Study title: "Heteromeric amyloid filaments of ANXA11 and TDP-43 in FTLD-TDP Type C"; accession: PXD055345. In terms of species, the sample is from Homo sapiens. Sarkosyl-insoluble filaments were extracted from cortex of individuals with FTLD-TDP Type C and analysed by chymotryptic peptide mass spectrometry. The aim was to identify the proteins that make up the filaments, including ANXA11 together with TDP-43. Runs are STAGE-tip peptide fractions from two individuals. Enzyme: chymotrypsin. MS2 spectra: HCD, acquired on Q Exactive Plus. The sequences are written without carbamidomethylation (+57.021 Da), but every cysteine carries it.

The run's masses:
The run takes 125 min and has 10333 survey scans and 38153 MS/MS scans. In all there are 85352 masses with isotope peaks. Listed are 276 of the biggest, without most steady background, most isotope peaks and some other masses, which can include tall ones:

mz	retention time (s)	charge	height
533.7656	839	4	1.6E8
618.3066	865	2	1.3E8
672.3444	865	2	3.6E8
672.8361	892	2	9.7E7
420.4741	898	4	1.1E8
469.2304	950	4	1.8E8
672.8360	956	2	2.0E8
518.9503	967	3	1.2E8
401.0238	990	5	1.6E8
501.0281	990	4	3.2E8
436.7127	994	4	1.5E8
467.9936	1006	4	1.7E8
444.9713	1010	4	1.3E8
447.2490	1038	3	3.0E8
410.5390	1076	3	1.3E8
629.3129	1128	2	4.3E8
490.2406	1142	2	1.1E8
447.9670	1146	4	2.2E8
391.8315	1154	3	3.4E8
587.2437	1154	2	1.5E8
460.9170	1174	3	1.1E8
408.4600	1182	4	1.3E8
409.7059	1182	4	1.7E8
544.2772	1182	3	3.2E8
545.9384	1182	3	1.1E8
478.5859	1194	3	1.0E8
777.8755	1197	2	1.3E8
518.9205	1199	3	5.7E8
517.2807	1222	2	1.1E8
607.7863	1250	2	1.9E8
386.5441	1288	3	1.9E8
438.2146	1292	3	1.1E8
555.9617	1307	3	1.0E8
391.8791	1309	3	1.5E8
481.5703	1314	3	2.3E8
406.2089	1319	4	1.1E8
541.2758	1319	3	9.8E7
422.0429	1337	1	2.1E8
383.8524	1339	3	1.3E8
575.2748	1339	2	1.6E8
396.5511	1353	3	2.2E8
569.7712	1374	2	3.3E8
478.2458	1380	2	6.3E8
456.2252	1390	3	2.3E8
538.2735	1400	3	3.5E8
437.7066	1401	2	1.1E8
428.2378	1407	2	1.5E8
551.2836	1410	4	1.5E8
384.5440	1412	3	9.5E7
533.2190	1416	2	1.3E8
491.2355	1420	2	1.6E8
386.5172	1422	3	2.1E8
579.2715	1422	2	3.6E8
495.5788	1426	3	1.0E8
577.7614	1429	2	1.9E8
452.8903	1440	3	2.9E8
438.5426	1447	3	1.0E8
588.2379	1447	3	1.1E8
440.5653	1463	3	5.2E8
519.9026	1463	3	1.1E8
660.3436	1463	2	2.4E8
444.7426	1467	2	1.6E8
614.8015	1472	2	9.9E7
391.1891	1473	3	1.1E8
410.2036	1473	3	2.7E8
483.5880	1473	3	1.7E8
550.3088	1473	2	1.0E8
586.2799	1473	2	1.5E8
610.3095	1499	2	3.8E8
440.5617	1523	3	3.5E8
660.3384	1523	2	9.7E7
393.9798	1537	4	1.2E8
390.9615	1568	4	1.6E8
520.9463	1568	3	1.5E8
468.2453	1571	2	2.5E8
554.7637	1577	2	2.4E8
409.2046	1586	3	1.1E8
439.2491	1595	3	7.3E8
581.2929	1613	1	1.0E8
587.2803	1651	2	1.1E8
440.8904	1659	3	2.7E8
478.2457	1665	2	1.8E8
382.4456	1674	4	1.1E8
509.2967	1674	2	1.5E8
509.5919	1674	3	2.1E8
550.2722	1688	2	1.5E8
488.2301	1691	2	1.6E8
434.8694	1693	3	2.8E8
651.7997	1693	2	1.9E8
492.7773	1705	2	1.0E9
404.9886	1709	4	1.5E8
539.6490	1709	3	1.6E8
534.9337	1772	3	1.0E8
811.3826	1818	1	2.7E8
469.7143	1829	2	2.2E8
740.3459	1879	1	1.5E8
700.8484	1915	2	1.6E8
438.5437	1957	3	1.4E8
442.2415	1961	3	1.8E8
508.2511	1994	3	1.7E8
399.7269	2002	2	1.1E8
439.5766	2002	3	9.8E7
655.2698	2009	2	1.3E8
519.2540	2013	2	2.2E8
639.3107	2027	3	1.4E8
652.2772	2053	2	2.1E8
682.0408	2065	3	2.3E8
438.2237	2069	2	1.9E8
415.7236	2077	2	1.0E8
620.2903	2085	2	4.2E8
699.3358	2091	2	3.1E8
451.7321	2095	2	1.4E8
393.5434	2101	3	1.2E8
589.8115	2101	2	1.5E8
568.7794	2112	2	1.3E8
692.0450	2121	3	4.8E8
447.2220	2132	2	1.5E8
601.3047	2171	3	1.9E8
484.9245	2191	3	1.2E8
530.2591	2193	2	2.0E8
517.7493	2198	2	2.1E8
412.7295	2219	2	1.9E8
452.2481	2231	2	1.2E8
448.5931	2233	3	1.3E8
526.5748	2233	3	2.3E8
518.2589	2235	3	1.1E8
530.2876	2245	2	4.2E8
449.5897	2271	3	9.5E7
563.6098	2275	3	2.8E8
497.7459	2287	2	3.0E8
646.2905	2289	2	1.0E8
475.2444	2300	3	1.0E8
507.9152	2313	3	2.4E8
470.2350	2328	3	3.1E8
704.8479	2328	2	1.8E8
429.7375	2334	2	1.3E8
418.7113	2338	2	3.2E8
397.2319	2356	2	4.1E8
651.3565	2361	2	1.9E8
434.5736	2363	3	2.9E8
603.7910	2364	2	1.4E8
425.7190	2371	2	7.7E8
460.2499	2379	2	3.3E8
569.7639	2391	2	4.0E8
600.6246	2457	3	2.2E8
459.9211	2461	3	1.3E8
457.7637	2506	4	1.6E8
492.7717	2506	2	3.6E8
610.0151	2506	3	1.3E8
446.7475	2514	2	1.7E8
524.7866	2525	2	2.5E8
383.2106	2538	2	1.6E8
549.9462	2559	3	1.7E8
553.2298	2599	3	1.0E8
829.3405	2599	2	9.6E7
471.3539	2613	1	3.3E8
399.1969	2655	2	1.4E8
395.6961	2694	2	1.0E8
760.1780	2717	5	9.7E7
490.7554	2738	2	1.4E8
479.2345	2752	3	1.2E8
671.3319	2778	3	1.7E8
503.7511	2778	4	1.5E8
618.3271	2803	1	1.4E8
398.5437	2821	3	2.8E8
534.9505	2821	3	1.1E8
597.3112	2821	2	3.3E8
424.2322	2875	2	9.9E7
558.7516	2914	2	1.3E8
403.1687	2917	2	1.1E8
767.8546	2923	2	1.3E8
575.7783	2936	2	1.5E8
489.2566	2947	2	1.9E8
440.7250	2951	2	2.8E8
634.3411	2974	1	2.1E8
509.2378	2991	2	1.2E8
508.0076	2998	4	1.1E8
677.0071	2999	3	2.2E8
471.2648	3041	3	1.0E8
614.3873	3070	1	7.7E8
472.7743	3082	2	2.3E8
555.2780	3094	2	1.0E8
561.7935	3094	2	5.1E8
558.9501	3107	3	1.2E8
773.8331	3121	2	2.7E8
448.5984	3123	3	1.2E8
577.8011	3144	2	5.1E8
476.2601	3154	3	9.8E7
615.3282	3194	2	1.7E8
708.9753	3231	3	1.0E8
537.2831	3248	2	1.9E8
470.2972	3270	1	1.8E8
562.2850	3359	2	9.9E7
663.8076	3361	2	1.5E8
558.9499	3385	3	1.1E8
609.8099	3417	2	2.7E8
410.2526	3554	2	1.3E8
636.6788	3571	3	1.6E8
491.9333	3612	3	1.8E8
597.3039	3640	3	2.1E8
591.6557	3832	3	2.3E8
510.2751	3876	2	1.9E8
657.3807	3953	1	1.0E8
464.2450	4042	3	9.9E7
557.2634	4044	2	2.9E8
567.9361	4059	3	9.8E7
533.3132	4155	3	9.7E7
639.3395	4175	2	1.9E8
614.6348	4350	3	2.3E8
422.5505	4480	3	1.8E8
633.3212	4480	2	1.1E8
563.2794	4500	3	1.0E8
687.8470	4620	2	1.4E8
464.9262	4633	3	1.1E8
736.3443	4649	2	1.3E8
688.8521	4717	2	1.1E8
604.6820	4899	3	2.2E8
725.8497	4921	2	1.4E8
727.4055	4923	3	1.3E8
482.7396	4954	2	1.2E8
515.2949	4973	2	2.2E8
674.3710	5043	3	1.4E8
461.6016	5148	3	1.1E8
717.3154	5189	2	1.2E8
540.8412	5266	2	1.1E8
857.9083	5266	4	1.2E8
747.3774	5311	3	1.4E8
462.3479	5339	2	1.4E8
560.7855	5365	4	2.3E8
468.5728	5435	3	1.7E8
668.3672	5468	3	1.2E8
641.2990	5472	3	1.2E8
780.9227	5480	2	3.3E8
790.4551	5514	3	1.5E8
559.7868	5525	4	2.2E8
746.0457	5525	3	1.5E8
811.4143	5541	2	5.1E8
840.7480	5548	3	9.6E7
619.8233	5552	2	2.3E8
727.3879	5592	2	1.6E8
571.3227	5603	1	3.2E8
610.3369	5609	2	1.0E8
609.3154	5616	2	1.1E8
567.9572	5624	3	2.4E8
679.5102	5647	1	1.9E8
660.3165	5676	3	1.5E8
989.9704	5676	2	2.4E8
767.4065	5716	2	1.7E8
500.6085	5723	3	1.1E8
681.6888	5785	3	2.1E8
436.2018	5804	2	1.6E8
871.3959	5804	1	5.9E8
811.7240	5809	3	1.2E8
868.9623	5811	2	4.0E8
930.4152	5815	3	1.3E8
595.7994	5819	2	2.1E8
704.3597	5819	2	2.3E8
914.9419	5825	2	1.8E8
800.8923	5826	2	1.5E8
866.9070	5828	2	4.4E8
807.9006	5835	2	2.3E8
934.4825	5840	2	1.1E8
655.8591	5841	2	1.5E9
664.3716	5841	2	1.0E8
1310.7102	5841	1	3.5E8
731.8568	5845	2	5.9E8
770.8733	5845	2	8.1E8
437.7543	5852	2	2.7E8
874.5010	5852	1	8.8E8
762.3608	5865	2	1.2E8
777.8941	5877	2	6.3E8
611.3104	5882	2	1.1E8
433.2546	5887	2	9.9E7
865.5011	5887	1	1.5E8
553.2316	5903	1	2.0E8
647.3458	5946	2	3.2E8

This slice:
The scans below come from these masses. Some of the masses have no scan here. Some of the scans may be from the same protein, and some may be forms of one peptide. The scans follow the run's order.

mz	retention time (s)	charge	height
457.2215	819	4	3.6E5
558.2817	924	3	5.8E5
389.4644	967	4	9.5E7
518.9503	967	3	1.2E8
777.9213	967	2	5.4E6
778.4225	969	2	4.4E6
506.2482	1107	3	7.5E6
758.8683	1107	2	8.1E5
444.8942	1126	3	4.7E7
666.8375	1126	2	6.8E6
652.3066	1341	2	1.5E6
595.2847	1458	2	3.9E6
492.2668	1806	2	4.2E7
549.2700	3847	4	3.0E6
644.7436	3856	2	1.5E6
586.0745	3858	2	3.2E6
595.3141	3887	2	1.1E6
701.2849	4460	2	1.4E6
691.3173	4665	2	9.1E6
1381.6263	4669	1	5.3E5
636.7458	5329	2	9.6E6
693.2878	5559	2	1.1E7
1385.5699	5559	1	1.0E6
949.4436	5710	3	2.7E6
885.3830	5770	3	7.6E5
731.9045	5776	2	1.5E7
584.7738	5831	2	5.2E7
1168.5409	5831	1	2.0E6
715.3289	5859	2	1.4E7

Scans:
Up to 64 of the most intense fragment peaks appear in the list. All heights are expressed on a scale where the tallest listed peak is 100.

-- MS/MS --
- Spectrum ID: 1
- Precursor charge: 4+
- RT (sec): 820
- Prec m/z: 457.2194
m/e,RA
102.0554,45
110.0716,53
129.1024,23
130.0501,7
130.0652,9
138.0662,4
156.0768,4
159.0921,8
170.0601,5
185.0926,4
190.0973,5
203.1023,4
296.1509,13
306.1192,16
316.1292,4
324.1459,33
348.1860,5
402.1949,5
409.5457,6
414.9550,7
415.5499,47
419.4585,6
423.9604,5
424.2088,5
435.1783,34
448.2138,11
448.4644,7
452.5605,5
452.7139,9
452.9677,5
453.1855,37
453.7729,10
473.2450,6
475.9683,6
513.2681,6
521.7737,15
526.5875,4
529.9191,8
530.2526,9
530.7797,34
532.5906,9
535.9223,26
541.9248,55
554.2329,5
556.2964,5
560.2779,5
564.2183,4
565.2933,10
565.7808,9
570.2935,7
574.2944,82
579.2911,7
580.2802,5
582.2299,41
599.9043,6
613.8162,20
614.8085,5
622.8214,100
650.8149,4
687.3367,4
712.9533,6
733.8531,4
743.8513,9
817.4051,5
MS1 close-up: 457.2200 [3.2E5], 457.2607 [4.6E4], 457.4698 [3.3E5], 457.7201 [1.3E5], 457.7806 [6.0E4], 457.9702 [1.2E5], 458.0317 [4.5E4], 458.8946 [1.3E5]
Annotation: 102.06 Imm-E, 110.07 Imm-H, 159.09 Imm-W, 185.09 y2-H2O, 203.10 y2, 296.15 a2, 316.13 WE internal, 324.15 b2, 415.55 y12 3+, 435.18 b3-H2O, 452.71 p-H2O 4+, 452.97 p-NH3 4+, 453.19 b3, 473.25 y5, 521.77 y10-H2O 2+, 530.78 y10 2+, 541.92 b14 3+, 554.23 a4, 560.28 y6, 564.22 b4-H2O, 565.29 y11-H2O 2+, 565.78 y11-NH3 2+, 574.29 y11 2+, 582.23 b4, 613.82 y12-H2O 2+, 622.82 y12 2+, 687.34 y13 2+, 817.41 y8
Peptide call: HWEEPSSRKESRGGPS
Conf.: firm

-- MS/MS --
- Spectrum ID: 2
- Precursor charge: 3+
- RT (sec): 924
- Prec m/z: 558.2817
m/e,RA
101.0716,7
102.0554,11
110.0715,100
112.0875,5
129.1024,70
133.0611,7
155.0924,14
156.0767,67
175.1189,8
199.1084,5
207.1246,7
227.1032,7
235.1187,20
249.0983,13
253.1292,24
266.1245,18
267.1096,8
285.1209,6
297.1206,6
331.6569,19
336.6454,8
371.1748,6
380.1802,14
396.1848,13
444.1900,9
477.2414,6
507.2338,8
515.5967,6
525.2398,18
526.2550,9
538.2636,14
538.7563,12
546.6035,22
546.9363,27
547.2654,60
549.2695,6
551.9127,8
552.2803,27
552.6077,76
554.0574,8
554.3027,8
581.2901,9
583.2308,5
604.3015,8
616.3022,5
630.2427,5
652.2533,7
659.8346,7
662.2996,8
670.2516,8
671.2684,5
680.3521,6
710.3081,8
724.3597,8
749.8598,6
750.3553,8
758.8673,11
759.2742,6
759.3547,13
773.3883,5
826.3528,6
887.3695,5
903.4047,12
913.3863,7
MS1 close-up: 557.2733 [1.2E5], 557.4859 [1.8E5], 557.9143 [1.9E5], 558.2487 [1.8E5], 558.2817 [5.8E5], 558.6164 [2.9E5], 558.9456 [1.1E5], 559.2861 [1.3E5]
Annotation: 101.07 a1, 102.06 Imm-E, 112.09 Imm-R-NH3, 175.12 y1, 297.12 b3-NH3, 331.66 y5 2+, 396.18 y6 2+, 515.60 y13 3+, 552.28 p-H2O 3+, 552.61 p-NH3 3+, 680.35 y11 2+, 749.86 b13 2+, 750.36 b13 2+ iso1
Peptide call: QGQARLVEECNGRR
Conf.: speculative

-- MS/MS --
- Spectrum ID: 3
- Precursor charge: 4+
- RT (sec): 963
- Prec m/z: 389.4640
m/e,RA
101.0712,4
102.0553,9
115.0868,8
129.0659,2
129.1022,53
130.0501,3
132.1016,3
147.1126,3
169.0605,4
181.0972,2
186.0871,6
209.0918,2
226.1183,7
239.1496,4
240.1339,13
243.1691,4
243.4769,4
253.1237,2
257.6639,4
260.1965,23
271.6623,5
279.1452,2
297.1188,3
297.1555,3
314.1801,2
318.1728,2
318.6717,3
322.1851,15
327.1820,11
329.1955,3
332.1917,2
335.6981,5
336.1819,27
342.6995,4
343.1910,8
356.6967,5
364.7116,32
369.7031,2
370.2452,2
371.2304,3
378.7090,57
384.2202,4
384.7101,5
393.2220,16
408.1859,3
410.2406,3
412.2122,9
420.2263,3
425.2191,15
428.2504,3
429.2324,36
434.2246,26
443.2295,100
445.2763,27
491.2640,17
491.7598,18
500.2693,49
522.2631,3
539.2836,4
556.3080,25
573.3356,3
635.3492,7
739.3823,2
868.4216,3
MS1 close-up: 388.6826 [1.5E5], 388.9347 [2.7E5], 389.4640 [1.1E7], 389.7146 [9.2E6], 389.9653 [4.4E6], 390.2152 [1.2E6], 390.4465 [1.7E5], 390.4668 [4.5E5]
Annotation: 101.07 Imm-Q, 102.06 Imm-E, 132.10 y1, 186.09 QG internal, 226.12 PQ internal, 243.17 y2-NH3, 260.20 y2, 314.18 GQK internal, 327.18 y6-NH3 2+, 335.70 y6 2+, 343.19 b6 2+, 369.70 b7-H2O 2+, 370.25 y3-H2O, 371.23 y3-NH3, 378.71 b7 2+, 428.25 y4-NH3, 434.22 b8-H2O 2+, 443.23 b8 2+, 445.28 y4, 491.76 b9 2+, 556.31 y5-NH3, 573.34 y5, 739.38 b7-NH3, 868.42 b8-NH3
Peptide call: VDRRGTAEPQGQKL
Conf.: firm

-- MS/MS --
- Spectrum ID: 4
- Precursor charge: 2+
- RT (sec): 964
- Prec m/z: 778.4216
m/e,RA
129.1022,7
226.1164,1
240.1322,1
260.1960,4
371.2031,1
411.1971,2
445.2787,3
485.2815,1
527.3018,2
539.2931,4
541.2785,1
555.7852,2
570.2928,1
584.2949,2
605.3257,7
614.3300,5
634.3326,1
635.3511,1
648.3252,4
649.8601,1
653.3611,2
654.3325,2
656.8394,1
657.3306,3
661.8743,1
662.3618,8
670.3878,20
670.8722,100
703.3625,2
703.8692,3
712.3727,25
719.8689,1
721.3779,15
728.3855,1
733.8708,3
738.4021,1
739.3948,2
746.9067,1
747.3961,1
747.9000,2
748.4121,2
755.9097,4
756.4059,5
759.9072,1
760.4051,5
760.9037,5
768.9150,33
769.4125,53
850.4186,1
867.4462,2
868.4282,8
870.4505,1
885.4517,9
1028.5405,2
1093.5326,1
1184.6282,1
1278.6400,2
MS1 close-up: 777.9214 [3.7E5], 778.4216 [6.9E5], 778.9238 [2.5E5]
Annotation: 226.12 PQ internal, 260.20 y2, 371.20 b3, 411.20 PQGQ internal, 445.28 y4, 527.30 b4, 539.29 PQGQK internal, 555.79 b10 2+, 584.29 b11 2+, 648.33 b12 2+, 653.36 y6-NH3, 662.36 y12-NH3 2+, 670.39 y6, 670.87 y12 2+, 703.36 b13-H2O 2+, 703.87 b13-H2O 2+ iso1, 712.37 b13 2+, 719.87 y13-NH3 2+, 728.39 y13 2+, 738.40 b7-H2O, 756.41 b7, 768.92 p-H2O 2+, 769.41 p-NH3 2+, 867.45 b8-H2O, 868.43 b8-NH3, 885.45 b8, 1028.54 y10, 1093.53 b10-NH3, 1184.63 y11
Peptide call: VDRRGTAEPQGQKL via the M+1 peak
Conf.: firm

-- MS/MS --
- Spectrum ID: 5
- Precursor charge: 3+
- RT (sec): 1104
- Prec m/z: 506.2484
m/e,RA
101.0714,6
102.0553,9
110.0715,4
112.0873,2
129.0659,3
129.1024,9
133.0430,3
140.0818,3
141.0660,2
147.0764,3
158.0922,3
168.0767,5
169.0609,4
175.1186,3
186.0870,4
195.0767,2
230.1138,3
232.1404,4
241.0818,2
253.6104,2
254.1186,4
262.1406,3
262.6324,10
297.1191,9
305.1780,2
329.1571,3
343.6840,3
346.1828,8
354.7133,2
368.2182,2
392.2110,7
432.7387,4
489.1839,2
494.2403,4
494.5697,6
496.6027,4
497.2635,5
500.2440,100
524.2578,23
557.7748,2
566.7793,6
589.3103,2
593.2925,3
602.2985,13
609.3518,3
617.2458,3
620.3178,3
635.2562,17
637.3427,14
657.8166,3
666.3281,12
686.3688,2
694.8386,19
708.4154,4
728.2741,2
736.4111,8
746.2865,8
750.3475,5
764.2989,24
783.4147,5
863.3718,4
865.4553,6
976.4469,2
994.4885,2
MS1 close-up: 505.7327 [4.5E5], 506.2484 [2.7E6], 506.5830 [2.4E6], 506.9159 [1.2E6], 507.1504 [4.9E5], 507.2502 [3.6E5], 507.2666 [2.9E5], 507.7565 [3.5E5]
Annotation: 101.07 a1, 102.06 Imm-E, 112.09 Imm-R-NH3, 133.04 Imm-C(cam), 158.09 a2, 168.08 b2-H2O, 169.06 b2-NH3, 175.12 y1, 186.09 b2, 232.14 y2, 253.61 y4 2+, 262.14 b5-H2O 2+, 262.63 b5-NH3 2+, 297.12 b3-NH3, 329.16 y3-NH3, 346.18 y3, 368.22 b7-H2O 2+, 432.74 b8-H2O 2+, 489.18 y4-NH3, 497.26 b9-H2O 2+, 500.24 p-H2O 3+, 524.26 b5-NH3, 557.77 y9-H2O 2+, 566.78 y9 2+, 593.29 y10-H2O 2+, 602.30 y10 2+, 617.25 y5-H2O, 635.26 y5, 637.34 b6-NH3, 657.82 y11-NH3 2+, 666.33 y11 2+, 694.84 y12 2+, 736.41 b7-NH3, 746.29 y6-H2O, 764.30 y6, 863.37 y7, 865.46 b8-NH3, 976.45 y8, 994.49 b9-NH3
Peptide call: QGQARLVEECNGR
Conf.: firm

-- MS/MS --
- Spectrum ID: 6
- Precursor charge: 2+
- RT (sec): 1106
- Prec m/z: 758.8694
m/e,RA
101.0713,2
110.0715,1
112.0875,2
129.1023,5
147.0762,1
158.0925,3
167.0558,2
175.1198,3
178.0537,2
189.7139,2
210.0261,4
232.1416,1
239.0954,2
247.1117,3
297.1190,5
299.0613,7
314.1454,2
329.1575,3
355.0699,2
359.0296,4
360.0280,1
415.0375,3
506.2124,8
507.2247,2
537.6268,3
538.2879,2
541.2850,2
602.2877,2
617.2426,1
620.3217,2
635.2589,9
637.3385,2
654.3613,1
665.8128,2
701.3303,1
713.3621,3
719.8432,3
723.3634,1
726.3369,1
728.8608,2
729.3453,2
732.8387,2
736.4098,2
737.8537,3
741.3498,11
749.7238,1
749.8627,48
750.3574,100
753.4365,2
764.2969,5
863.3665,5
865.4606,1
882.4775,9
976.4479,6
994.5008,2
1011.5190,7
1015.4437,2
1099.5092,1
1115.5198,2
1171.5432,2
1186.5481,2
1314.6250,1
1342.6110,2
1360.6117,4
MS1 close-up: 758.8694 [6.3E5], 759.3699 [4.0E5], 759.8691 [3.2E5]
Same neutral mass as scan 5, at another charge and at about the same time. Shared peaks include scan 5's y1, y2, y5, y6, y7 and y8.
Annotation: 101.07 a1, 112.09 Imm-R-NH3, 158.09 a2, 175.12 y1, 232.14 y2, 297.12 b3-NH3, 314.15 b3, 329.16 y3-NH3, 506.21 y4, 541.29 b5, 617.24 y5-H2O, 635.26 y5, 637.34 b6-NH3, 654.36 b6, 736.41 b7-NH3, 749.86 p-H2O 2+, 750.36 p-NH3 2+, 753.44 b7, 764.30 y6, 863.37 y7, 865.46 b8-NH3, 882.48 b8, 976.45 y8, 994.50 b9-NH3, 1011.52 b9, 1115.52 y9-NH3, 1171.54 b10, 1186.55 y10-NH3, 1314.63 y11-NH3, 1342.61 b12
Peptide call: QGQARLVEECNGR
Conf.: firm

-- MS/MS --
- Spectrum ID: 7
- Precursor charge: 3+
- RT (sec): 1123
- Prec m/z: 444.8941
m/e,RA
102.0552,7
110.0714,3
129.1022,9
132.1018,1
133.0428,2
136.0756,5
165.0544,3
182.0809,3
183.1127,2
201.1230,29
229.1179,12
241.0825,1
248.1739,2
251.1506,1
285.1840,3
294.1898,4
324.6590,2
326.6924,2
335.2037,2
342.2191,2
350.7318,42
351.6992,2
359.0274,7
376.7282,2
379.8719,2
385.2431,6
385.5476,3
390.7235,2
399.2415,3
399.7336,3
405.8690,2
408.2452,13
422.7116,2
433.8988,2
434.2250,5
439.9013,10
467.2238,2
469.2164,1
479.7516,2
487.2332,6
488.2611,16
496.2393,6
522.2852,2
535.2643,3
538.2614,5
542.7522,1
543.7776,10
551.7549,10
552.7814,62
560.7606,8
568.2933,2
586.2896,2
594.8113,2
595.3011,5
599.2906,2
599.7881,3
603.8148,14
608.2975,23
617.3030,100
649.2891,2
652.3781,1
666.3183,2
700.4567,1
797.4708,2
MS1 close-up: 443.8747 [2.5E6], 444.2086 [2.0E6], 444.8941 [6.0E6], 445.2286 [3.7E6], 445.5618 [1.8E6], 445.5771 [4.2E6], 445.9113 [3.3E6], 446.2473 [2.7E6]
Annotation: 102.06 Imm-E, 132.10 y1, 133.04 Imm-C(cam), 201.12 a2, 229.12 b2, 342.22 y6-NH3 2+, 350.73 y6 2+, 399.73 y7-NH3 2+, 408.25 y7 2+, 479.75 y8-NH3 2+, 488.26 y8 2+, 543.78 y9-H2O 2+, 552.78 y9 2+, 608.30 y10-H2O 2+, 617.30 y10 2+, 700.46 y6
Peptide call: VEECN(+0.98)GRRAKL
Conf.: firm

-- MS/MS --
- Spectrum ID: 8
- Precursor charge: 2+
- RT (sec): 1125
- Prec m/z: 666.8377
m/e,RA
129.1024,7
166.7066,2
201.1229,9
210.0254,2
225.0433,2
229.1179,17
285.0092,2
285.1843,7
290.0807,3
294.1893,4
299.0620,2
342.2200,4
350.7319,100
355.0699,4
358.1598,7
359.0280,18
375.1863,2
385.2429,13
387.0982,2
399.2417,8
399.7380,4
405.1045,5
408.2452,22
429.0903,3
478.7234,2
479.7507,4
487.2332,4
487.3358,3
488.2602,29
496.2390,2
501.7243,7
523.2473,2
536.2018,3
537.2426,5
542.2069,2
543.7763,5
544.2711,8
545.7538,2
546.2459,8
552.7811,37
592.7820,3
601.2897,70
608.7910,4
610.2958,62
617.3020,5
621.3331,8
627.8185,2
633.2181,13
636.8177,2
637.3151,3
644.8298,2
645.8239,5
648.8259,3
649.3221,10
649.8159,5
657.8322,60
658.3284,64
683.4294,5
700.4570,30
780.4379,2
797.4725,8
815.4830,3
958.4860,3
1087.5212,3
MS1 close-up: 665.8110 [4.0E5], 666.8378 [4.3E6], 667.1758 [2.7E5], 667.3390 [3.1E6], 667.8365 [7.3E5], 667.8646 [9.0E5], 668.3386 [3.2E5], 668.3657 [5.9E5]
The same neutral mass as scan 7, in a different charge state and at about the same time. Shared peaks include scan 7's b2, y6, y6 2+, y7 2+, y8 2+, y9 2+ and y10 2+.
Annotation: 201.12 a2, 229.12 b2, 290.08 EC internal, 342.22 y6-NH3 2+, 350.73 y6 2+, 358.16 b3, 387.10 ECN(+0.98)-H2O internal, 405.10 ECN(+0.98) internal, 408.25 y7 2+, 479.75 y8-NH3 2+, 487.34 y4, 488.26 y8 2+, 501.72 b8 2+, 537.24 b9 2+, 543.78 y9-H2O 2+, 544.27 y9-NH3 2+, 552.78 y9 2+, 592.78 b10-NH3 2+, 601.29 b10 2+, 608.79 y10-NH3 2+, 617.30 y10 2+, 633.22 b5, 657.83 p-H2O 2+, 658.33 p-NH3 2+, 683.43 y6-NH3, 700.46 y6, 815.48 y7, 958.49 y8-NH3, 1087.52 y9-NH3
Peptide call: VEECN(+0.98)GRRAKL
Conf.: firm

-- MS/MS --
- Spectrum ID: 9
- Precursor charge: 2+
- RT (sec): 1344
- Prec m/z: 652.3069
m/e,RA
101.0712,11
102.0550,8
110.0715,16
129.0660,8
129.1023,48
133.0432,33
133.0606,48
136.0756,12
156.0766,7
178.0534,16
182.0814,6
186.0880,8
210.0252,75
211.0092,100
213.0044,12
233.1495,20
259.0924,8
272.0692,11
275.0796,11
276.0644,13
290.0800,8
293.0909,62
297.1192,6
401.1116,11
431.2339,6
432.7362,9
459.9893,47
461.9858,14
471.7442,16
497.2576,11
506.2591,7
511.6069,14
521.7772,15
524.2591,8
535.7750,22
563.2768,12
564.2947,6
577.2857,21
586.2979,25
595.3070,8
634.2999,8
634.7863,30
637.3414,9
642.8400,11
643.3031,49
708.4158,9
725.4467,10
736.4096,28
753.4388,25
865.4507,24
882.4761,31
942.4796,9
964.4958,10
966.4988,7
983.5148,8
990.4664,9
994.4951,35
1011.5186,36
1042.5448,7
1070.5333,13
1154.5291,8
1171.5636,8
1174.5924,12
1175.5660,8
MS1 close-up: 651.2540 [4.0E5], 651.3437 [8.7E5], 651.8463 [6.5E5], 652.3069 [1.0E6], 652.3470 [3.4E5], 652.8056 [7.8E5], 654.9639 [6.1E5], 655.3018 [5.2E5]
Relative to scan 6, this peptide measures about 213.12 Da lighter. Shared peaks include scan 6's b7, b8, b9 and b10. Shifted by that mass: scan 6's y4 to 293.09 (y2 here).
Annotation: 101.07 a1, 102.06 Imm-E, 133.04 Imm-C(cam), 133.06 y1, 186.09 b2, 275.08 y2-H2O, 276.06 y2-NH3, 293.09 y2, 297.12 b3-NH3, 432.74 b8-H2O 2+, 497.26 b9-H2O 2+, 506.26 b9 2+, 524.26 b5-NH3, 577.29 b10-H2O 2+, 637.34 b6-NH3, 643.30 p-H2O 2+, 736.41 b7-NH3, 753.44 b7, 865.45 b8-NH3, 882.48 b8, 990.47 y8, 994.50 b9-NH3, 1011.52 b9, 1154.53 b10-NH3, 1171.56 b10, 1175.57 y10
Peptide call: QGQARLVEECN
Conf.: firm

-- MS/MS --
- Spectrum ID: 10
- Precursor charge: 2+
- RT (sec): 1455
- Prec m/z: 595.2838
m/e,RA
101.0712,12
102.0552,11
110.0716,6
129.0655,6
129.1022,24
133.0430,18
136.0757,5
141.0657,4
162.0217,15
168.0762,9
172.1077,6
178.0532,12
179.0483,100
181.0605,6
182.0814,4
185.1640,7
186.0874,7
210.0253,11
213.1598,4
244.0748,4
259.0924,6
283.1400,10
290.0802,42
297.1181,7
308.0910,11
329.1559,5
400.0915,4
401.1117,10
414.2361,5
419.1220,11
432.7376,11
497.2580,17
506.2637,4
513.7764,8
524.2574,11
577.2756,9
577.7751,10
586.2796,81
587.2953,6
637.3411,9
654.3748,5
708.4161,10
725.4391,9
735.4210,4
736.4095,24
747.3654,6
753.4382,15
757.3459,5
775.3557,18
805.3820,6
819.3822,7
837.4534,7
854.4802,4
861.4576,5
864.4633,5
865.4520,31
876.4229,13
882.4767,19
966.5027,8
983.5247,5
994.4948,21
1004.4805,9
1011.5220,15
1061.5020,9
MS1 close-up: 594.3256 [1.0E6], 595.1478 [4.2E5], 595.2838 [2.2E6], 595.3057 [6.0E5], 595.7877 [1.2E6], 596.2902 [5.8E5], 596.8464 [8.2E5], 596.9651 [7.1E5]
Relative to scan 9, this peptide measures about 114.05 Da lighter. The peaks in common include that scan's b2, b7, b8, b9 and b9 2+. Shifted by that mass: that scan's y2 to 179.05 (y1 here), y8 to 876.42 (y7 here), y10 to 1061.50 (y9 here).
Annotation: 101.07 a1, 102.06 Imm-E, 133.04 Imm-C(cam), 168.08 b2-H2O, 179.05 y1, 185.16 LV-CO internal, 186.09 b2, 213.16 LV internal, 259.09 EE internal, 290.08 y2-H2O, 297.12 b3-NH3, 308.09 y2, 419.12 y3-H2O, 432.74 b8-H2O 2+, 497.26 b9-H2O 2+, 506.26 b9 2+, 524.26 b5-NH3, 586.28 p-H2O 2+, 637.34 b6-NH3, 725.44 a7, 735.42 b7-H2O, 736.41 b7-NH3, 753.44 b7, 805.38 y6, 854.48 a8, 864.46 b8-H2O, 865.45 b8-NH3, 876.42 y7, 882.48 b8, 983.52 a9, 994.49 b9-NH3, 1004.48 y8, 1011.52 b9, 1061.50 y9
Peptide call: QGQARLVEEC
Conf.: firm

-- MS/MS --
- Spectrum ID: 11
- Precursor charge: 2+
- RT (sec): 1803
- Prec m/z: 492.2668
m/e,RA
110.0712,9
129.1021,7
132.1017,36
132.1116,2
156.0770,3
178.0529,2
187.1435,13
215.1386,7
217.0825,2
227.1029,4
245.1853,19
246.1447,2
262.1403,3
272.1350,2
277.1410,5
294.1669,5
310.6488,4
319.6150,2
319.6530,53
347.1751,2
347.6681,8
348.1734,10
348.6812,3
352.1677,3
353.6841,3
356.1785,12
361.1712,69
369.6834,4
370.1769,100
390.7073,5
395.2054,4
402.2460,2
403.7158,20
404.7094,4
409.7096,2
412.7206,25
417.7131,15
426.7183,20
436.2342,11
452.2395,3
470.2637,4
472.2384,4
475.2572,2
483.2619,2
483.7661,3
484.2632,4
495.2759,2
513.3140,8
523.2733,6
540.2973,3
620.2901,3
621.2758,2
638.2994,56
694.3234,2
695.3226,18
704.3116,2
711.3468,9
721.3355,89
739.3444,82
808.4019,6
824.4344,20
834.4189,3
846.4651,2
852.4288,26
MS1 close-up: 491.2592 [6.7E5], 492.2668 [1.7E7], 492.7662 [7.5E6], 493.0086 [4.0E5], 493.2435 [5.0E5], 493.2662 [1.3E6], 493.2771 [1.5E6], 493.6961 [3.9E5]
Annotation: 110.07 Imm-H, 132.10 y1, 187.14 TL-CO internal, 215.14 TL internal, 217.08 DT internal, 245.19 y2, 262.14 b5 2+, 277.14 b2-NH3, 294.17 b2, 310.65 b6-H2O 2+, 319.65 b6 2+, 361.17 b7-H2O 2+, 370.18 b7 2+, 417.71 b8-H2O 2+, 426.72 b8 2+, 452.24 b4, 483.26 p-H2O 2+, 483.77 p-H2O 2+ iso1, 495.28 a5, 523.27 b5, 620.29 b6-H2O, 621.28 b6-NH3, 638.30 b6, 711.35 a7, 721.34 b7-H2O, 739.34 b7, 824.43 a8, 834.42 b8-H2O, 846.47 y8, 852.43 b8
Peptide call: HRGTADTLL
Conf.: firm

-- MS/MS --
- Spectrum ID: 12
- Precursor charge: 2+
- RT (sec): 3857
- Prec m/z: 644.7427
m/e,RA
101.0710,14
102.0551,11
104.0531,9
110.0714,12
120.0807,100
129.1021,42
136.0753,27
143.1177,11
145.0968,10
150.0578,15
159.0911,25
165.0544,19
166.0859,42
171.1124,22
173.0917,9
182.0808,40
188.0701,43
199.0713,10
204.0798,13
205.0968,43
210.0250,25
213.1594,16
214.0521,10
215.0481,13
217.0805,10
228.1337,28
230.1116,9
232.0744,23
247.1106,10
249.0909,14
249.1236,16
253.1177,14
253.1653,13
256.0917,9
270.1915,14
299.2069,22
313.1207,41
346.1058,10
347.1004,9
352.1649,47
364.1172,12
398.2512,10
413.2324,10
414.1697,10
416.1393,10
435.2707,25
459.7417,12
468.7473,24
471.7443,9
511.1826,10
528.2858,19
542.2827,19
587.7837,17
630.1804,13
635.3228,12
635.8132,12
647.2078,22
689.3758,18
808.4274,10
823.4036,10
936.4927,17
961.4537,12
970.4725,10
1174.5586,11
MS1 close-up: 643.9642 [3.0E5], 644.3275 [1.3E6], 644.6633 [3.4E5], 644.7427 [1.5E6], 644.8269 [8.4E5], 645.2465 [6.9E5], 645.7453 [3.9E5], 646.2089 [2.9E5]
Annotation: 102.06 Imm-E, 104.05 Imm-M, 120.08 Imm-F, 166.09 y1, 204.08 a2, 232.07 b2, 249.12 y2-CH4SO, 313.12 y2, 346.11 DTM(+15.99)-H2O internal, 347.10 b3, 364.12 DTM(+15.99) internal, 414.17 y3, 416.14 DGNE internal, 511.18 y4-H2O, 630.18 b6-NH3, 647.21 b6
Peptide call: ACDGNEIDTM(+15.99)F
Conf.: firm
Probably mixed in: LGGVDKHTQFW (2+), giving 171.11 b2, 205.10 y1, 228.13 b3, 352.16 y2, 808.43 b8, 936.49 b9, 961.45 y7, 1174.56 y10

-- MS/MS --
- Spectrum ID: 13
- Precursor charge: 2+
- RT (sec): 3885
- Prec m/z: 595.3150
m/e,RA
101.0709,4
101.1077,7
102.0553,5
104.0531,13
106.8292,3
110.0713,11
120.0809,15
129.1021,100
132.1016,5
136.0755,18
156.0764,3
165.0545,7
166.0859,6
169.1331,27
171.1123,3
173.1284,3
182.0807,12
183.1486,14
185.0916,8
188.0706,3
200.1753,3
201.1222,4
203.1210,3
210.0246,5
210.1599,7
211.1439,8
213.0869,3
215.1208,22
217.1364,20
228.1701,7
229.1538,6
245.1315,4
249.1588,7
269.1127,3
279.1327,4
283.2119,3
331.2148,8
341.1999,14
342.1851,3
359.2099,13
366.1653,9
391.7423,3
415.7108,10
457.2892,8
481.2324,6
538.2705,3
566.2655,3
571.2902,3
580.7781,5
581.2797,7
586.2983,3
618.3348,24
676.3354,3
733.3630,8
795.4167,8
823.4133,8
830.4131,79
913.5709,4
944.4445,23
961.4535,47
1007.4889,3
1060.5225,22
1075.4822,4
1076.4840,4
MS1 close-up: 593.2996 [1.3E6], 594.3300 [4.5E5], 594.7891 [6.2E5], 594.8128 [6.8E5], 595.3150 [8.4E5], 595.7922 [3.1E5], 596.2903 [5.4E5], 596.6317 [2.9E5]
Annotation: 101.11 a1, 104.05 Imm-M, 132.10 y1, 171.11 y2-H2O, 185.09 PD-CO internal, 200.18 a2, 210.16 b2-H2O, 211.14 b2-NH3, 213.09 PD internal, 228.17 b2, 331.21 a3, 341.20 b3-H2O, 342.19 b3-NH3, 359.21 b3, 415.71 y7 2+, 481.23 y8 2+, 571.29 b5, 586.30 p-NH3 2+, 618.33 y5, 733.36 y6, 830.41 y7, 961.45 y8, 1060.52 y9
Peptide call: KVMPDSWRGL via the M+1 peak
Conf.: firm

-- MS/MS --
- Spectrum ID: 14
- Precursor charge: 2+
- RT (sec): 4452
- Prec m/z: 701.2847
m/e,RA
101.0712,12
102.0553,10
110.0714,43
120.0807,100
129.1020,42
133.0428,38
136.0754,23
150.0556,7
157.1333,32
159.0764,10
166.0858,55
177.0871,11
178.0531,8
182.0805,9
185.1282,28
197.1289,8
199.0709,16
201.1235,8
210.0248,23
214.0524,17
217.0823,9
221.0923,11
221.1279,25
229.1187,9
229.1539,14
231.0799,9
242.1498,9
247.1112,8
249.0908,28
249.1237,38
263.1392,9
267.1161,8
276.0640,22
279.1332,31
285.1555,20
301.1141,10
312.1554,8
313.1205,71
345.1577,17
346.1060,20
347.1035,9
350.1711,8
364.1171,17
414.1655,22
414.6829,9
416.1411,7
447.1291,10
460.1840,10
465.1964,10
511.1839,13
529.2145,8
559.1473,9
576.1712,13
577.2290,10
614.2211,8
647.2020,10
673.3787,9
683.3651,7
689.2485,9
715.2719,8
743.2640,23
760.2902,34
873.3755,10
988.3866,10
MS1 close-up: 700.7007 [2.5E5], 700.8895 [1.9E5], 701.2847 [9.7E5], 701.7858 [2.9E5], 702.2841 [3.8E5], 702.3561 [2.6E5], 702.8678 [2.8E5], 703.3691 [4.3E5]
Relative to scan 12, the neutral mass is about 113.08 Da heavier. Recurring here: scan 12's y1, y2 and y3. Moved by the same mass: scan 12's b2 to 345.16 (b3 here), b3 to 460.18 (b4 here), b6 to 760.29 (b7 here).
Annotation: 102.06 Imm-E, 120.08 Imm-F, 133.04 Imm-C(cam), 157.13 a2, 166.09 y1, 185.13 b2, 249.12 y2-CH4SO, 301.11 GNE internal, 313.12 y2, 345.16 b3, 346.11 DTM(+15.99)-H2O internal, 347.10 ACD internal, 350.17 y3-CH4SO, 364.12 DTM(+15.99) internal, 414.17 y3, 416.14 DGNE internal, 447.13 CDGN internal, 460.18 b4, 465.20 y4-CH4SO, 511.18 y4-H2O, 614.22 b6-NH3, 743.26 b7-NH3, 760.29 b7, 873.38 b8
Peptide call: LACDGNEIDTM(+15.99)F
Conf.: firm

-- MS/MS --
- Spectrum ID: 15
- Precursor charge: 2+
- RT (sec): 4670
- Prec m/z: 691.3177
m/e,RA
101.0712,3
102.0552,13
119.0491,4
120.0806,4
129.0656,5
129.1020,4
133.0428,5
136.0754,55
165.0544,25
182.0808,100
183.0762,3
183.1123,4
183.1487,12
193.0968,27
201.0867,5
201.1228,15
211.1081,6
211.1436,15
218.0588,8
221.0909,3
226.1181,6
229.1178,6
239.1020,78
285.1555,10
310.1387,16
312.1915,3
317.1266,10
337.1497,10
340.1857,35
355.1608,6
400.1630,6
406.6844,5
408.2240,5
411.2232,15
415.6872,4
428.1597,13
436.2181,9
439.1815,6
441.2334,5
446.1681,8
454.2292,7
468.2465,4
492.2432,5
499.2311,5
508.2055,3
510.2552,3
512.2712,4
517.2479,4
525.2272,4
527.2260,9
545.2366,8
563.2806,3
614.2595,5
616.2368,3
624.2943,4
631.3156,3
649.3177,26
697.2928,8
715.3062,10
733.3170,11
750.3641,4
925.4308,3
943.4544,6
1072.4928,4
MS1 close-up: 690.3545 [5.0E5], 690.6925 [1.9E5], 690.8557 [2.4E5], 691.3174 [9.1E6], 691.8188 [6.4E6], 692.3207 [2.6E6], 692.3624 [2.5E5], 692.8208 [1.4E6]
Annotation: 101.07 AG-CO internal, 102.06 a1, 129.07 AG internal, 133.04 Imm-C(cam), 136.08 Imm-Y, 182.08 y1, 183.08 EA-H2O internal, 183.15 PL-CO internal, 201.09 EA internal, 201.12 a2, 211.11 b2-H2O, 211.14 PL internal, 218.06 GC internal, 221.09 y2-H2O, 229.12 b2, 239.10 y2, 310.14 y3, 312.19 TPL internal, 317.13 VGC internal, 340.19 PLE internal, 411.22 PLEA internal, 428.16 b4-H2O, 439.18 y4, 441.23 TPLE internal, 446.17 b4, 468.25 PLEAG internal, 527.23 b5-H2O, 545.24 b5, 614.26 b6-H2O, 649.32 y6, 715.31 b7-H2O, 733.32 b7, 750.36 y7, 943.45 b9, 1072.49 b10
Peptide call: EVGCVSTPLEAGY
Conf.: firm

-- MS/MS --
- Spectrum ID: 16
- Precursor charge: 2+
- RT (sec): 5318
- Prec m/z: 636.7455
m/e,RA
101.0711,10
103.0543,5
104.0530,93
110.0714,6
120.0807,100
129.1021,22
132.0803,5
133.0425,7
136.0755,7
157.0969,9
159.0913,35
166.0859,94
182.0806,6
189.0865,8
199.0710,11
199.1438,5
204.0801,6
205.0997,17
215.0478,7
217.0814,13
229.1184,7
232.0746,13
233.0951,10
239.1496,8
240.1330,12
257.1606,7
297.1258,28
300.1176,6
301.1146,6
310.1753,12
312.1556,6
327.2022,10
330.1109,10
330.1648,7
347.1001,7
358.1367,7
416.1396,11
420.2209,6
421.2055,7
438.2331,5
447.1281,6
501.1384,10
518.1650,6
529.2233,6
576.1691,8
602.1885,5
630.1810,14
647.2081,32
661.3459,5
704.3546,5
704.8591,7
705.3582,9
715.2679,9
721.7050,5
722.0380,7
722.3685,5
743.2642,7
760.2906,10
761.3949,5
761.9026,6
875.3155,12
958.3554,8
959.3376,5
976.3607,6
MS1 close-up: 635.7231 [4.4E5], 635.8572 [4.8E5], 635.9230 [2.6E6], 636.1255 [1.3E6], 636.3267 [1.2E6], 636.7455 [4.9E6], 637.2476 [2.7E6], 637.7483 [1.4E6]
Compared with scan 12, the neutral mass is about 15.99 Da lighter. Shared peaks include that scan's b2, b3, b6 and y1. Moved by the same mass: scan 12's y2 to 297.13.
Annotation: 104.05 Imm-M, 120.08 Imm-F, 133.04 Imm-C(cam), 166.09 y1, 189.09 DT-CO internal, 199.07 DT-H2O internal, 204.08 a2, 205.10 TM-CO internal, 217.08 DT internal, 229.12 ID internal, 232.07 b2, 233.10 TM internal, 297.13 y2, 301.11 GNE internal, 312.16 IDT-H2O internal, 330.16 IDT internal, 347.10 b3, 416.14 DGNE internal, 447.13 CDGN internal, 501.14 b5-NH3, 518.17 b5, 630.18 b6-NH3, 647.21 b6, 743.26 b7-NH3, 760.29 b7, 875.32 b8, 958.36 b9-H2O, 959.34 b9-NH3, 976.36 b9
Peptide call: ACDGNEIDTMF
Conf.: firm

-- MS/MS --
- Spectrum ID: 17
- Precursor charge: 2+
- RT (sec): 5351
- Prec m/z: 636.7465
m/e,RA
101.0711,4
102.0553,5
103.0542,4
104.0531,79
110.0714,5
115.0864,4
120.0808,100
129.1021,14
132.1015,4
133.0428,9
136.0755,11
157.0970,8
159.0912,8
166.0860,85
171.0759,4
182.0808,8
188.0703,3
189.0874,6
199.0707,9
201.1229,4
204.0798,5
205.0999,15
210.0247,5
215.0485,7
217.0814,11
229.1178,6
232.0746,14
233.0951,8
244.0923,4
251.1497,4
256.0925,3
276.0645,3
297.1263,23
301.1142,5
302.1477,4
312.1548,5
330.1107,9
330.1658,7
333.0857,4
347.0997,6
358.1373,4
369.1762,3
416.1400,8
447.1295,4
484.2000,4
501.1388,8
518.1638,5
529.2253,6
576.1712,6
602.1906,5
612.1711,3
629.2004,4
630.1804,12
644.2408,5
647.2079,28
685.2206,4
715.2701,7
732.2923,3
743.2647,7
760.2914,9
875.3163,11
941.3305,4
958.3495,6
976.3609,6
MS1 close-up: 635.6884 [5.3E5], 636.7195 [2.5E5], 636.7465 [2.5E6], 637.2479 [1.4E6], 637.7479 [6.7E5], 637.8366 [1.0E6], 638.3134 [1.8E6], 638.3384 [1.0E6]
The same precursor as scan 16. The peaks in common include that scan's b3, b5, b6, b7, b8, b9, y1 and y2.
Annotation: 102.06 Imm-E, 104.05 Imm-M, 120.08 Imm-F, 133.04 Imm-C(cam), 166.09 y1, 189.09 DT-CO internal, 199.07 DT-H2O internal, 201.12 ID-CO internal, 204.08 a2, 205.10 TM-CO internal, 217.08 DT internal, 229.12 ID internal, 232.07 b2, 233.10 TM internal, 244.09 NE internal, 276.06 CD internal, 297.13 y2, 301.11 GNE internal, 312.15 IDT-H2O internal, 330.17 IDT internal, 333.09 CDG internal, 347.10 b3, 416.14 DGNE internal, 447.13 CDGN internal, 501.14 b5-NH3, 518.16 b5, 629.20 b6-H2O, 630.18 b6-NH3, 647.21 b6, 732.29 a7, 743.26 b7-NH3, 760.29 b7, 875.32 b8, 958.35 b9-H2O, 976.36 b9
Peptide call: ACDGNEIDTMF
Conf.: firm

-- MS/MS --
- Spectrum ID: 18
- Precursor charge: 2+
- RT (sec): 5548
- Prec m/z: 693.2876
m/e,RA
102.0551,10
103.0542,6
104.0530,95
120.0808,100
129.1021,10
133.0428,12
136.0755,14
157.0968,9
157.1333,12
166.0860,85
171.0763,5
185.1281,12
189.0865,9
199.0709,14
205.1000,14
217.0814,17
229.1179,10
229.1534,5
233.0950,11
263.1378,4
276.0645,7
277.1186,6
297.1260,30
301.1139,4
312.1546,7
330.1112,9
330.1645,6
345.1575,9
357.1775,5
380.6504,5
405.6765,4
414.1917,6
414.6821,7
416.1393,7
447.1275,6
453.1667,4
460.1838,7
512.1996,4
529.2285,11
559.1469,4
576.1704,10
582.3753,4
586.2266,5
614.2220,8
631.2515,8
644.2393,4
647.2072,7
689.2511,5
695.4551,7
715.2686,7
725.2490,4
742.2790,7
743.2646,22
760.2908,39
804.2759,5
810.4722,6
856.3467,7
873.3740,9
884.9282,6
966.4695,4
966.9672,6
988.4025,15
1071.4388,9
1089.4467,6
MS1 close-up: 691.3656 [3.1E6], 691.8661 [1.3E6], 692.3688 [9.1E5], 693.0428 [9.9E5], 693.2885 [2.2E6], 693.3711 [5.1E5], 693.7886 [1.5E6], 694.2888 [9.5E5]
Relative to scan 14, this peptide measures about 15.99 Da lighter. Shared peaks include scan 14's b2, b3, b4, b7, b8 and y1. Shifted by that mass: that scan's y2 to 297.13.
Annotation: 102.06 Imm-E, 104.05 Imm-M, 120.08 Imm-F, 133.04 Imm-C(cam), 157.13 a2, 166.09 y1, 185.13 b2, 189.09 DT-CO internal, 199.07 DT-H2O internal, 205.10 TM-CO internal, 217.08 DT internal, 229.12 ID internal, 233.10 TM internal, 276.06 CD internal, 297.13 y2, 301.11 GNE internal, 312.15 IDT-H2O internal, 330.16 IDT internal, 345.16 b3, 357.18 NEI internal, 416.14 DGNE internal, 447.13 CDGN internal, 460.18 b4, 614.22 b6-NH3, 631.25 b6, 742.28 b7-H2O, 743.26 b7-NH3, 760.29 b7, 856.35 b8-NH3, 873.37 b8, 988.40 b9, 1071.44 b10-H2O, 1089.45 b10
Peptide call: LACDGNEIDTMF
Conf.: firm

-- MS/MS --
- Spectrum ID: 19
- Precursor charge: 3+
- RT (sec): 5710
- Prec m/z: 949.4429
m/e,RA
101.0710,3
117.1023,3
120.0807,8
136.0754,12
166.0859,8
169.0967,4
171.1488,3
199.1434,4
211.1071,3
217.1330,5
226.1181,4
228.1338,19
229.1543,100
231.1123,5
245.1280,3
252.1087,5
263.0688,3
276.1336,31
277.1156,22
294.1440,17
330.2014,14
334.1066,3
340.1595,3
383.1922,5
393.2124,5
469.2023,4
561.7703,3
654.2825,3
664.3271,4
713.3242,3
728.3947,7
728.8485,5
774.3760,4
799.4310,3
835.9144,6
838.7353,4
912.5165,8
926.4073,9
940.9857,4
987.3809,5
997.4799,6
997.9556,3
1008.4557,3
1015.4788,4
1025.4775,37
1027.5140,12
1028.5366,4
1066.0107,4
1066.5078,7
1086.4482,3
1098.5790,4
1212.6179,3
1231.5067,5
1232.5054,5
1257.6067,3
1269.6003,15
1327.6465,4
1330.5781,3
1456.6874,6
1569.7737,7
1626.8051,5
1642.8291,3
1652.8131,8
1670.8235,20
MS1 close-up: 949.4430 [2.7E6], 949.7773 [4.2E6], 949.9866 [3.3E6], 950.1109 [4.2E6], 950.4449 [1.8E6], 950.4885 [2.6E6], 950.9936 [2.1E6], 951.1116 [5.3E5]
Annotation: 101.07 Imm-Q, 120.08 Imm-F, 166.09 y1, 252.11 b2, 276.13 y2-H2O, 277.12 y2-NH3, 294.14 y2, 334.11 AM(+15.99)D internal, 340.16 PQN internal, 393.21 y3, 469.20 PQNE internal, 561.77 b12 2+, 654.28 PQNEAN internal, 713.32 PFPQNE internal, 926.41 b10, 997.48 a11, 1008.46 b11-NH3, 1025.48 b11, 1269.60 b13
Peptide call: NHPGFAGSTGVPFPQNEANAM(+15.99)DVVVQF
Conf.: good

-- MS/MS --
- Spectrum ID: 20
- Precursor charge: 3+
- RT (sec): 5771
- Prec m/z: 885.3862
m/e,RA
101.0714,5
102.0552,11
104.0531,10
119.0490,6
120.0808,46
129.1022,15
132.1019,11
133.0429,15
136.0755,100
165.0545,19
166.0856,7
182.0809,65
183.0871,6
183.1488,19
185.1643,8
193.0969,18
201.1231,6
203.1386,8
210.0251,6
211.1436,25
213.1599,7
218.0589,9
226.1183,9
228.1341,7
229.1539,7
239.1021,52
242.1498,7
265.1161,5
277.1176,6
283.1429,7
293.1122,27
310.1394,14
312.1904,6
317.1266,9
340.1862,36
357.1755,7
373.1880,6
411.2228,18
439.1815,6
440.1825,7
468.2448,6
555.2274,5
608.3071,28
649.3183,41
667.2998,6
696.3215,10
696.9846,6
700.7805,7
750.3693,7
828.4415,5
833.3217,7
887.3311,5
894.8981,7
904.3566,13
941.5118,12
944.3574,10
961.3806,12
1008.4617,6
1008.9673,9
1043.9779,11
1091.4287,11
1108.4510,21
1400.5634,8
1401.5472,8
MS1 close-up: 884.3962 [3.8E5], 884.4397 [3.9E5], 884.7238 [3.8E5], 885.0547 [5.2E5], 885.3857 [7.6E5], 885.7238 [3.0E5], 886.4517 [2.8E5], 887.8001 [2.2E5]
Annotation: 102.06 Imm-E, 120.08 Imm-F, 133.04 Imm-C(cam), 136.08 Imm-Y, 182.08 y1, 183.15 PL-CO internal, 185.16 a2, 211.14 PL internal, 213.16 b2, 218.06 GC internal, 239.10 y2, 265.12 YE-CO internal, 293.11 YE internal, 310.14 y3, 312.19 TPL internal, 317.13 VGC internal, 340.19 PLE internal, 373.19 b3, 411.22 PLEA internal, 439.18 y4, 440.18 FYE internal, 468.24 PLEAG internal, 649.32 y6, 750.37 y7, 833.32 b7, 887.33 b8-NH3, 904.36 b8, 944.36 b9-NH3, 961.38 b9, 1091.43 b10-NH3, 1108.45 b10, 1400.56 b12
Peptide call: VICCEGNAGFYEVGCVSTPLEAGY via the M+2 peak
Conf.: firm

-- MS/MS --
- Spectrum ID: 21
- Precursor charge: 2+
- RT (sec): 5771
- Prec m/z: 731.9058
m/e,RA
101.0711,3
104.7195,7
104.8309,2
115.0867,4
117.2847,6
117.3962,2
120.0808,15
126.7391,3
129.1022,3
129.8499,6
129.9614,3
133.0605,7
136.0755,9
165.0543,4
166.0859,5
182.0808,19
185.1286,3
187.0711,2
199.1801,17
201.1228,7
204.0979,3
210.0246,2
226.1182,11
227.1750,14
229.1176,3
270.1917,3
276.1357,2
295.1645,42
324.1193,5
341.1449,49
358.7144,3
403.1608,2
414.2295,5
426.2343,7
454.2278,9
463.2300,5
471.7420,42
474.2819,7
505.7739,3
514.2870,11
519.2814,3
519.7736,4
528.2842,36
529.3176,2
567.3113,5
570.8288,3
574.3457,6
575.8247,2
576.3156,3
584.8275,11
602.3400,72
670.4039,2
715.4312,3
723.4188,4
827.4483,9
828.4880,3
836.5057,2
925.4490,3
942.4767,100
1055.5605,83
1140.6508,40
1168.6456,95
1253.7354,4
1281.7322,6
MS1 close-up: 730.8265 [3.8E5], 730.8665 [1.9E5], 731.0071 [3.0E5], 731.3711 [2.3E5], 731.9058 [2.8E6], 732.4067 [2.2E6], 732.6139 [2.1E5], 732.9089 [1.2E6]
Annotation: 101.07 Imm-Q, 120.08 Imm-F, 136.08 Imm-Y, 182.08 y1, 199.18 II-CO internal, 201.12 DI-CO internal, 226.12 QP internal, 227.18 II internal, 229.12 DI internal, 270.19 b2, 276.14 FQ internal, 295.16 y2, 341.14 PQD internal, 414.23 b7 2+, 454.23 PQDI internal, 463.23 b8-NH3 2+, 471.74 b8 2+, 474.28 b4, 519.28 b9-H2O 2+, 519.77 b9-NH3 2+, 528.28 b9 2+, 567.31 PQDII internal, 574.35 a5, 575.82 b10-H2O 2+, 576.32 b10-NH3 2+, 584.83 b10 2+, 602.34 b5, 827.45 b7, 925.45 b8-NH3, 942.48 b8, 1055.56 b9, 1140.65 a10, 1168.65 b10, 1253.74 a11, 1281.73 b11
Peptide call: RLGFQPQDIIIY
Conf.: firm

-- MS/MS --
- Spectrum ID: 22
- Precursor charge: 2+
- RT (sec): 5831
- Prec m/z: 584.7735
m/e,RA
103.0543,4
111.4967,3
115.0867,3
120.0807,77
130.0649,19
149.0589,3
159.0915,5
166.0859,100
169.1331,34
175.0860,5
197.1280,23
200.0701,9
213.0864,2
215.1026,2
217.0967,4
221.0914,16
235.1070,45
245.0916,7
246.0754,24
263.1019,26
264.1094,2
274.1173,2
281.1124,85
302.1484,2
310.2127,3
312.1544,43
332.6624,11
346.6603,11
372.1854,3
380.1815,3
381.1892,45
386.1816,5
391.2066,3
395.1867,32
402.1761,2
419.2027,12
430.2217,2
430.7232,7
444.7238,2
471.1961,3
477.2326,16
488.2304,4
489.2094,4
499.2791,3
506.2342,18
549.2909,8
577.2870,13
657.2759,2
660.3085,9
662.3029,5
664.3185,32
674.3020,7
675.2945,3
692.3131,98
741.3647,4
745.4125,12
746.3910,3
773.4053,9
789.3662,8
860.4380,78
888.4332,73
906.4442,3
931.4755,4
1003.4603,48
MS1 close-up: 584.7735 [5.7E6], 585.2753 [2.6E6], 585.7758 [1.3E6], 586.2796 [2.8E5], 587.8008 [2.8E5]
Annotation: 120.08 Imm-F, 159.09 Imm-W, 166.09 y1, 169.13 PV-CO internal, 197.13 PV internal, 215.10 VD internal, 235.11 a2, 245.09 b2-H2O, 263.10 b2, 274.12 SW internal, 281.11 y2, 312.15 PVD internal, 346.66 b5 2+, 380.18 y3, 386.18 b6-H2O 2+, 391.21 a3, 395.19 b6 2+, 402.18 b3-NH3, 419.20 b3, 430.22 RSW internal, 444.72 b7 2+, 477.23 y4, 489.21 b4-NH3, 506.23 b4, 577.29 FRSW internal, 664.32 a5, 674.30 b5-H2O, 692.31 b5, 789.37 b6, 860.44 a7, 888.43 b7, 906.44 y7, 1003.46 b8
Peptide call: DFRSWPVDF
Conf.: firm

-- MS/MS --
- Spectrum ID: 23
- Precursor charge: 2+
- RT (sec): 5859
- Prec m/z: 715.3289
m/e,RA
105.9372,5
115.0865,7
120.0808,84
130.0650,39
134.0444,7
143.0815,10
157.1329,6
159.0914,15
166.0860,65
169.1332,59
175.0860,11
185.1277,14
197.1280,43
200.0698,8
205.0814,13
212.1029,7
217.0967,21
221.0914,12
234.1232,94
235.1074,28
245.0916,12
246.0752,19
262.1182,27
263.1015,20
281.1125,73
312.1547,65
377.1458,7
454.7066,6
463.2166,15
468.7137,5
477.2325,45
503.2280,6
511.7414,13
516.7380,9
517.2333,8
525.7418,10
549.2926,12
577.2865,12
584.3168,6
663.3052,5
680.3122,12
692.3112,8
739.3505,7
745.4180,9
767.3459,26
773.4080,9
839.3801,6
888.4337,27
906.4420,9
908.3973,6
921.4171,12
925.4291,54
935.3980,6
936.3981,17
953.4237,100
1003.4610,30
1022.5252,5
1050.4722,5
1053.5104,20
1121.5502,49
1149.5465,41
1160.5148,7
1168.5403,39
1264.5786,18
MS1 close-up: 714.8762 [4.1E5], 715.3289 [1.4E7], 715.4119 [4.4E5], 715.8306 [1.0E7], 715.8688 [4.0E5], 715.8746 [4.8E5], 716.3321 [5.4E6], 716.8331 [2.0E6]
Relative to scan 22, this peptide measures about 261.11 Da heavier. Recurring here: that scan's y1, y2, y4 and y7. Moved by the same mass, divided by the ion's charge: that scan's b3 to 680.31 (b5 here), b4 to 767.35 (b6 here), b5 to 953.42 (b7 here), b6 to 1050.47 (b8 here), b6 2+ to 525.74 (b8 2+ here).
Annotation: 120.08 Imm-F, 159.09 Imm-W, 166.09 y1, 169.13 PV-CO internal, 197.13 PV internal, 234.12 a2, 245.09 b2-NH3, 262.12 b2, 263.10 y2-H2O, 281.11 y2, 312.15 PVD internal, 377.15 b3, 477.23 y4, 516.74 b8-H2O 2+, 517.23 b8-NH3 2+, 525.74 b8 2+, 577.29 FRSW internal, 663.31 y5, 680.31 b5, 739.35 a6, 767.35 b6, 888.43 y7-H2O, 906.44 y7, 925.43 a7, 936.40 b7-NH3, 953.42 b7, 1050.47 b8, 1053.51 y8, 1121.55 a9, 1149.55 b9, 1168.54 y9, 1264.58 b10
Peptide call: NFDFRSWPVDF
Conf.: firm

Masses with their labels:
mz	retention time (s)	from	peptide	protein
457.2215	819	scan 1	HWEEPSSRKESRGGPS	ABHD16A
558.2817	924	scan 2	QGQARLVEECNGRR (only a guess)	ABHD16A, if the peptide is right
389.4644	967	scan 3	VDRRGTAEPQGQKL	ABHD16A
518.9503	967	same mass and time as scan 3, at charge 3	VDRRGTAEPQGQKL	ABHD16A
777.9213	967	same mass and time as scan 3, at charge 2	VDRRGTAEPQGQKL	ABHD16A
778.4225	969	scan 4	VDRRGTAEPQGQKL via the M+1 peak	ABHD16A
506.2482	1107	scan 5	QGQARLVEECNGR	ABHD16A
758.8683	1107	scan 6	QGQARLVEECNGR	ABHD16A
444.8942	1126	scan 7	VEECN(+0.98)GRRAKL	ABHD16A
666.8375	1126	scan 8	VEECN(+0.98)GRRAKL	ABHD16A
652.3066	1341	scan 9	QGQARLVEECN	ABHD16A
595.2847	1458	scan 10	QGQARLVEEC	ABHD16A
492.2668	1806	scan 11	HRGTADTLL	ABHD16A
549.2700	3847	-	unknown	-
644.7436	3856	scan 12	ACDGNEIDTM(+15.99)F	ABHD16A (or a close relative)
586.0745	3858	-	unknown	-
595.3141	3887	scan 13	KVMPDSWRGL via the M+1 peak	ABHD16A
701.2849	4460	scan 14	LACDGNEIDTM(+15.99)F	ABHD16A
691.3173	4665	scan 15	EVGCVSTPLEAGY	ABHD16A
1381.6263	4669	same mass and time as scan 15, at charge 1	EVGCVSTPLEAGY	ABHD16A
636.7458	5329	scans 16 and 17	ACDGNEIDTMF	ABHD16A (or a close relative)
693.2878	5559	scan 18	LACDGNEIDTMF	ABHD16A
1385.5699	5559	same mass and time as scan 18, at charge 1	LACDGNEIDTMF	ABHD16A
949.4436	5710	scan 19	NHPGFAGSTGVPFPQNEANAM(+15.99)DVVVQF	ABHD16A
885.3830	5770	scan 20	VICCEGNAGFYEVGCVSTPLEAGY via the M+2 peak	ABHD16A
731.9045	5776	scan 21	RLGFQPQDIIIY	ABHD16A
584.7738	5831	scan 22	DFRSWPVDF	ABHD16A
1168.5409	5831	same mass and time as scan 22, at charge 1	DFRSWPVDF	ABHD16A
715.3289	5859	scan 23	NFDFRSWPVDF	ABHD16A

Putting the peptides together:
- Scans 1, 3, 4, 5, 6, 7, 8, 9, 10, 11, 12, 13, 14, 15, 16, 17, 18, 19, 20, 21, 22 and 23: 16 peptides of Phosphatidylserine lipase ABHD16A (ABHD16A, O95870). These scans cover residues 150-176, 189-197, 239-305, 311-337, 341-352 and 389-398 of its 558 residues. 1 of the peptides could also come from a close relative. Scan 2 may belong here too.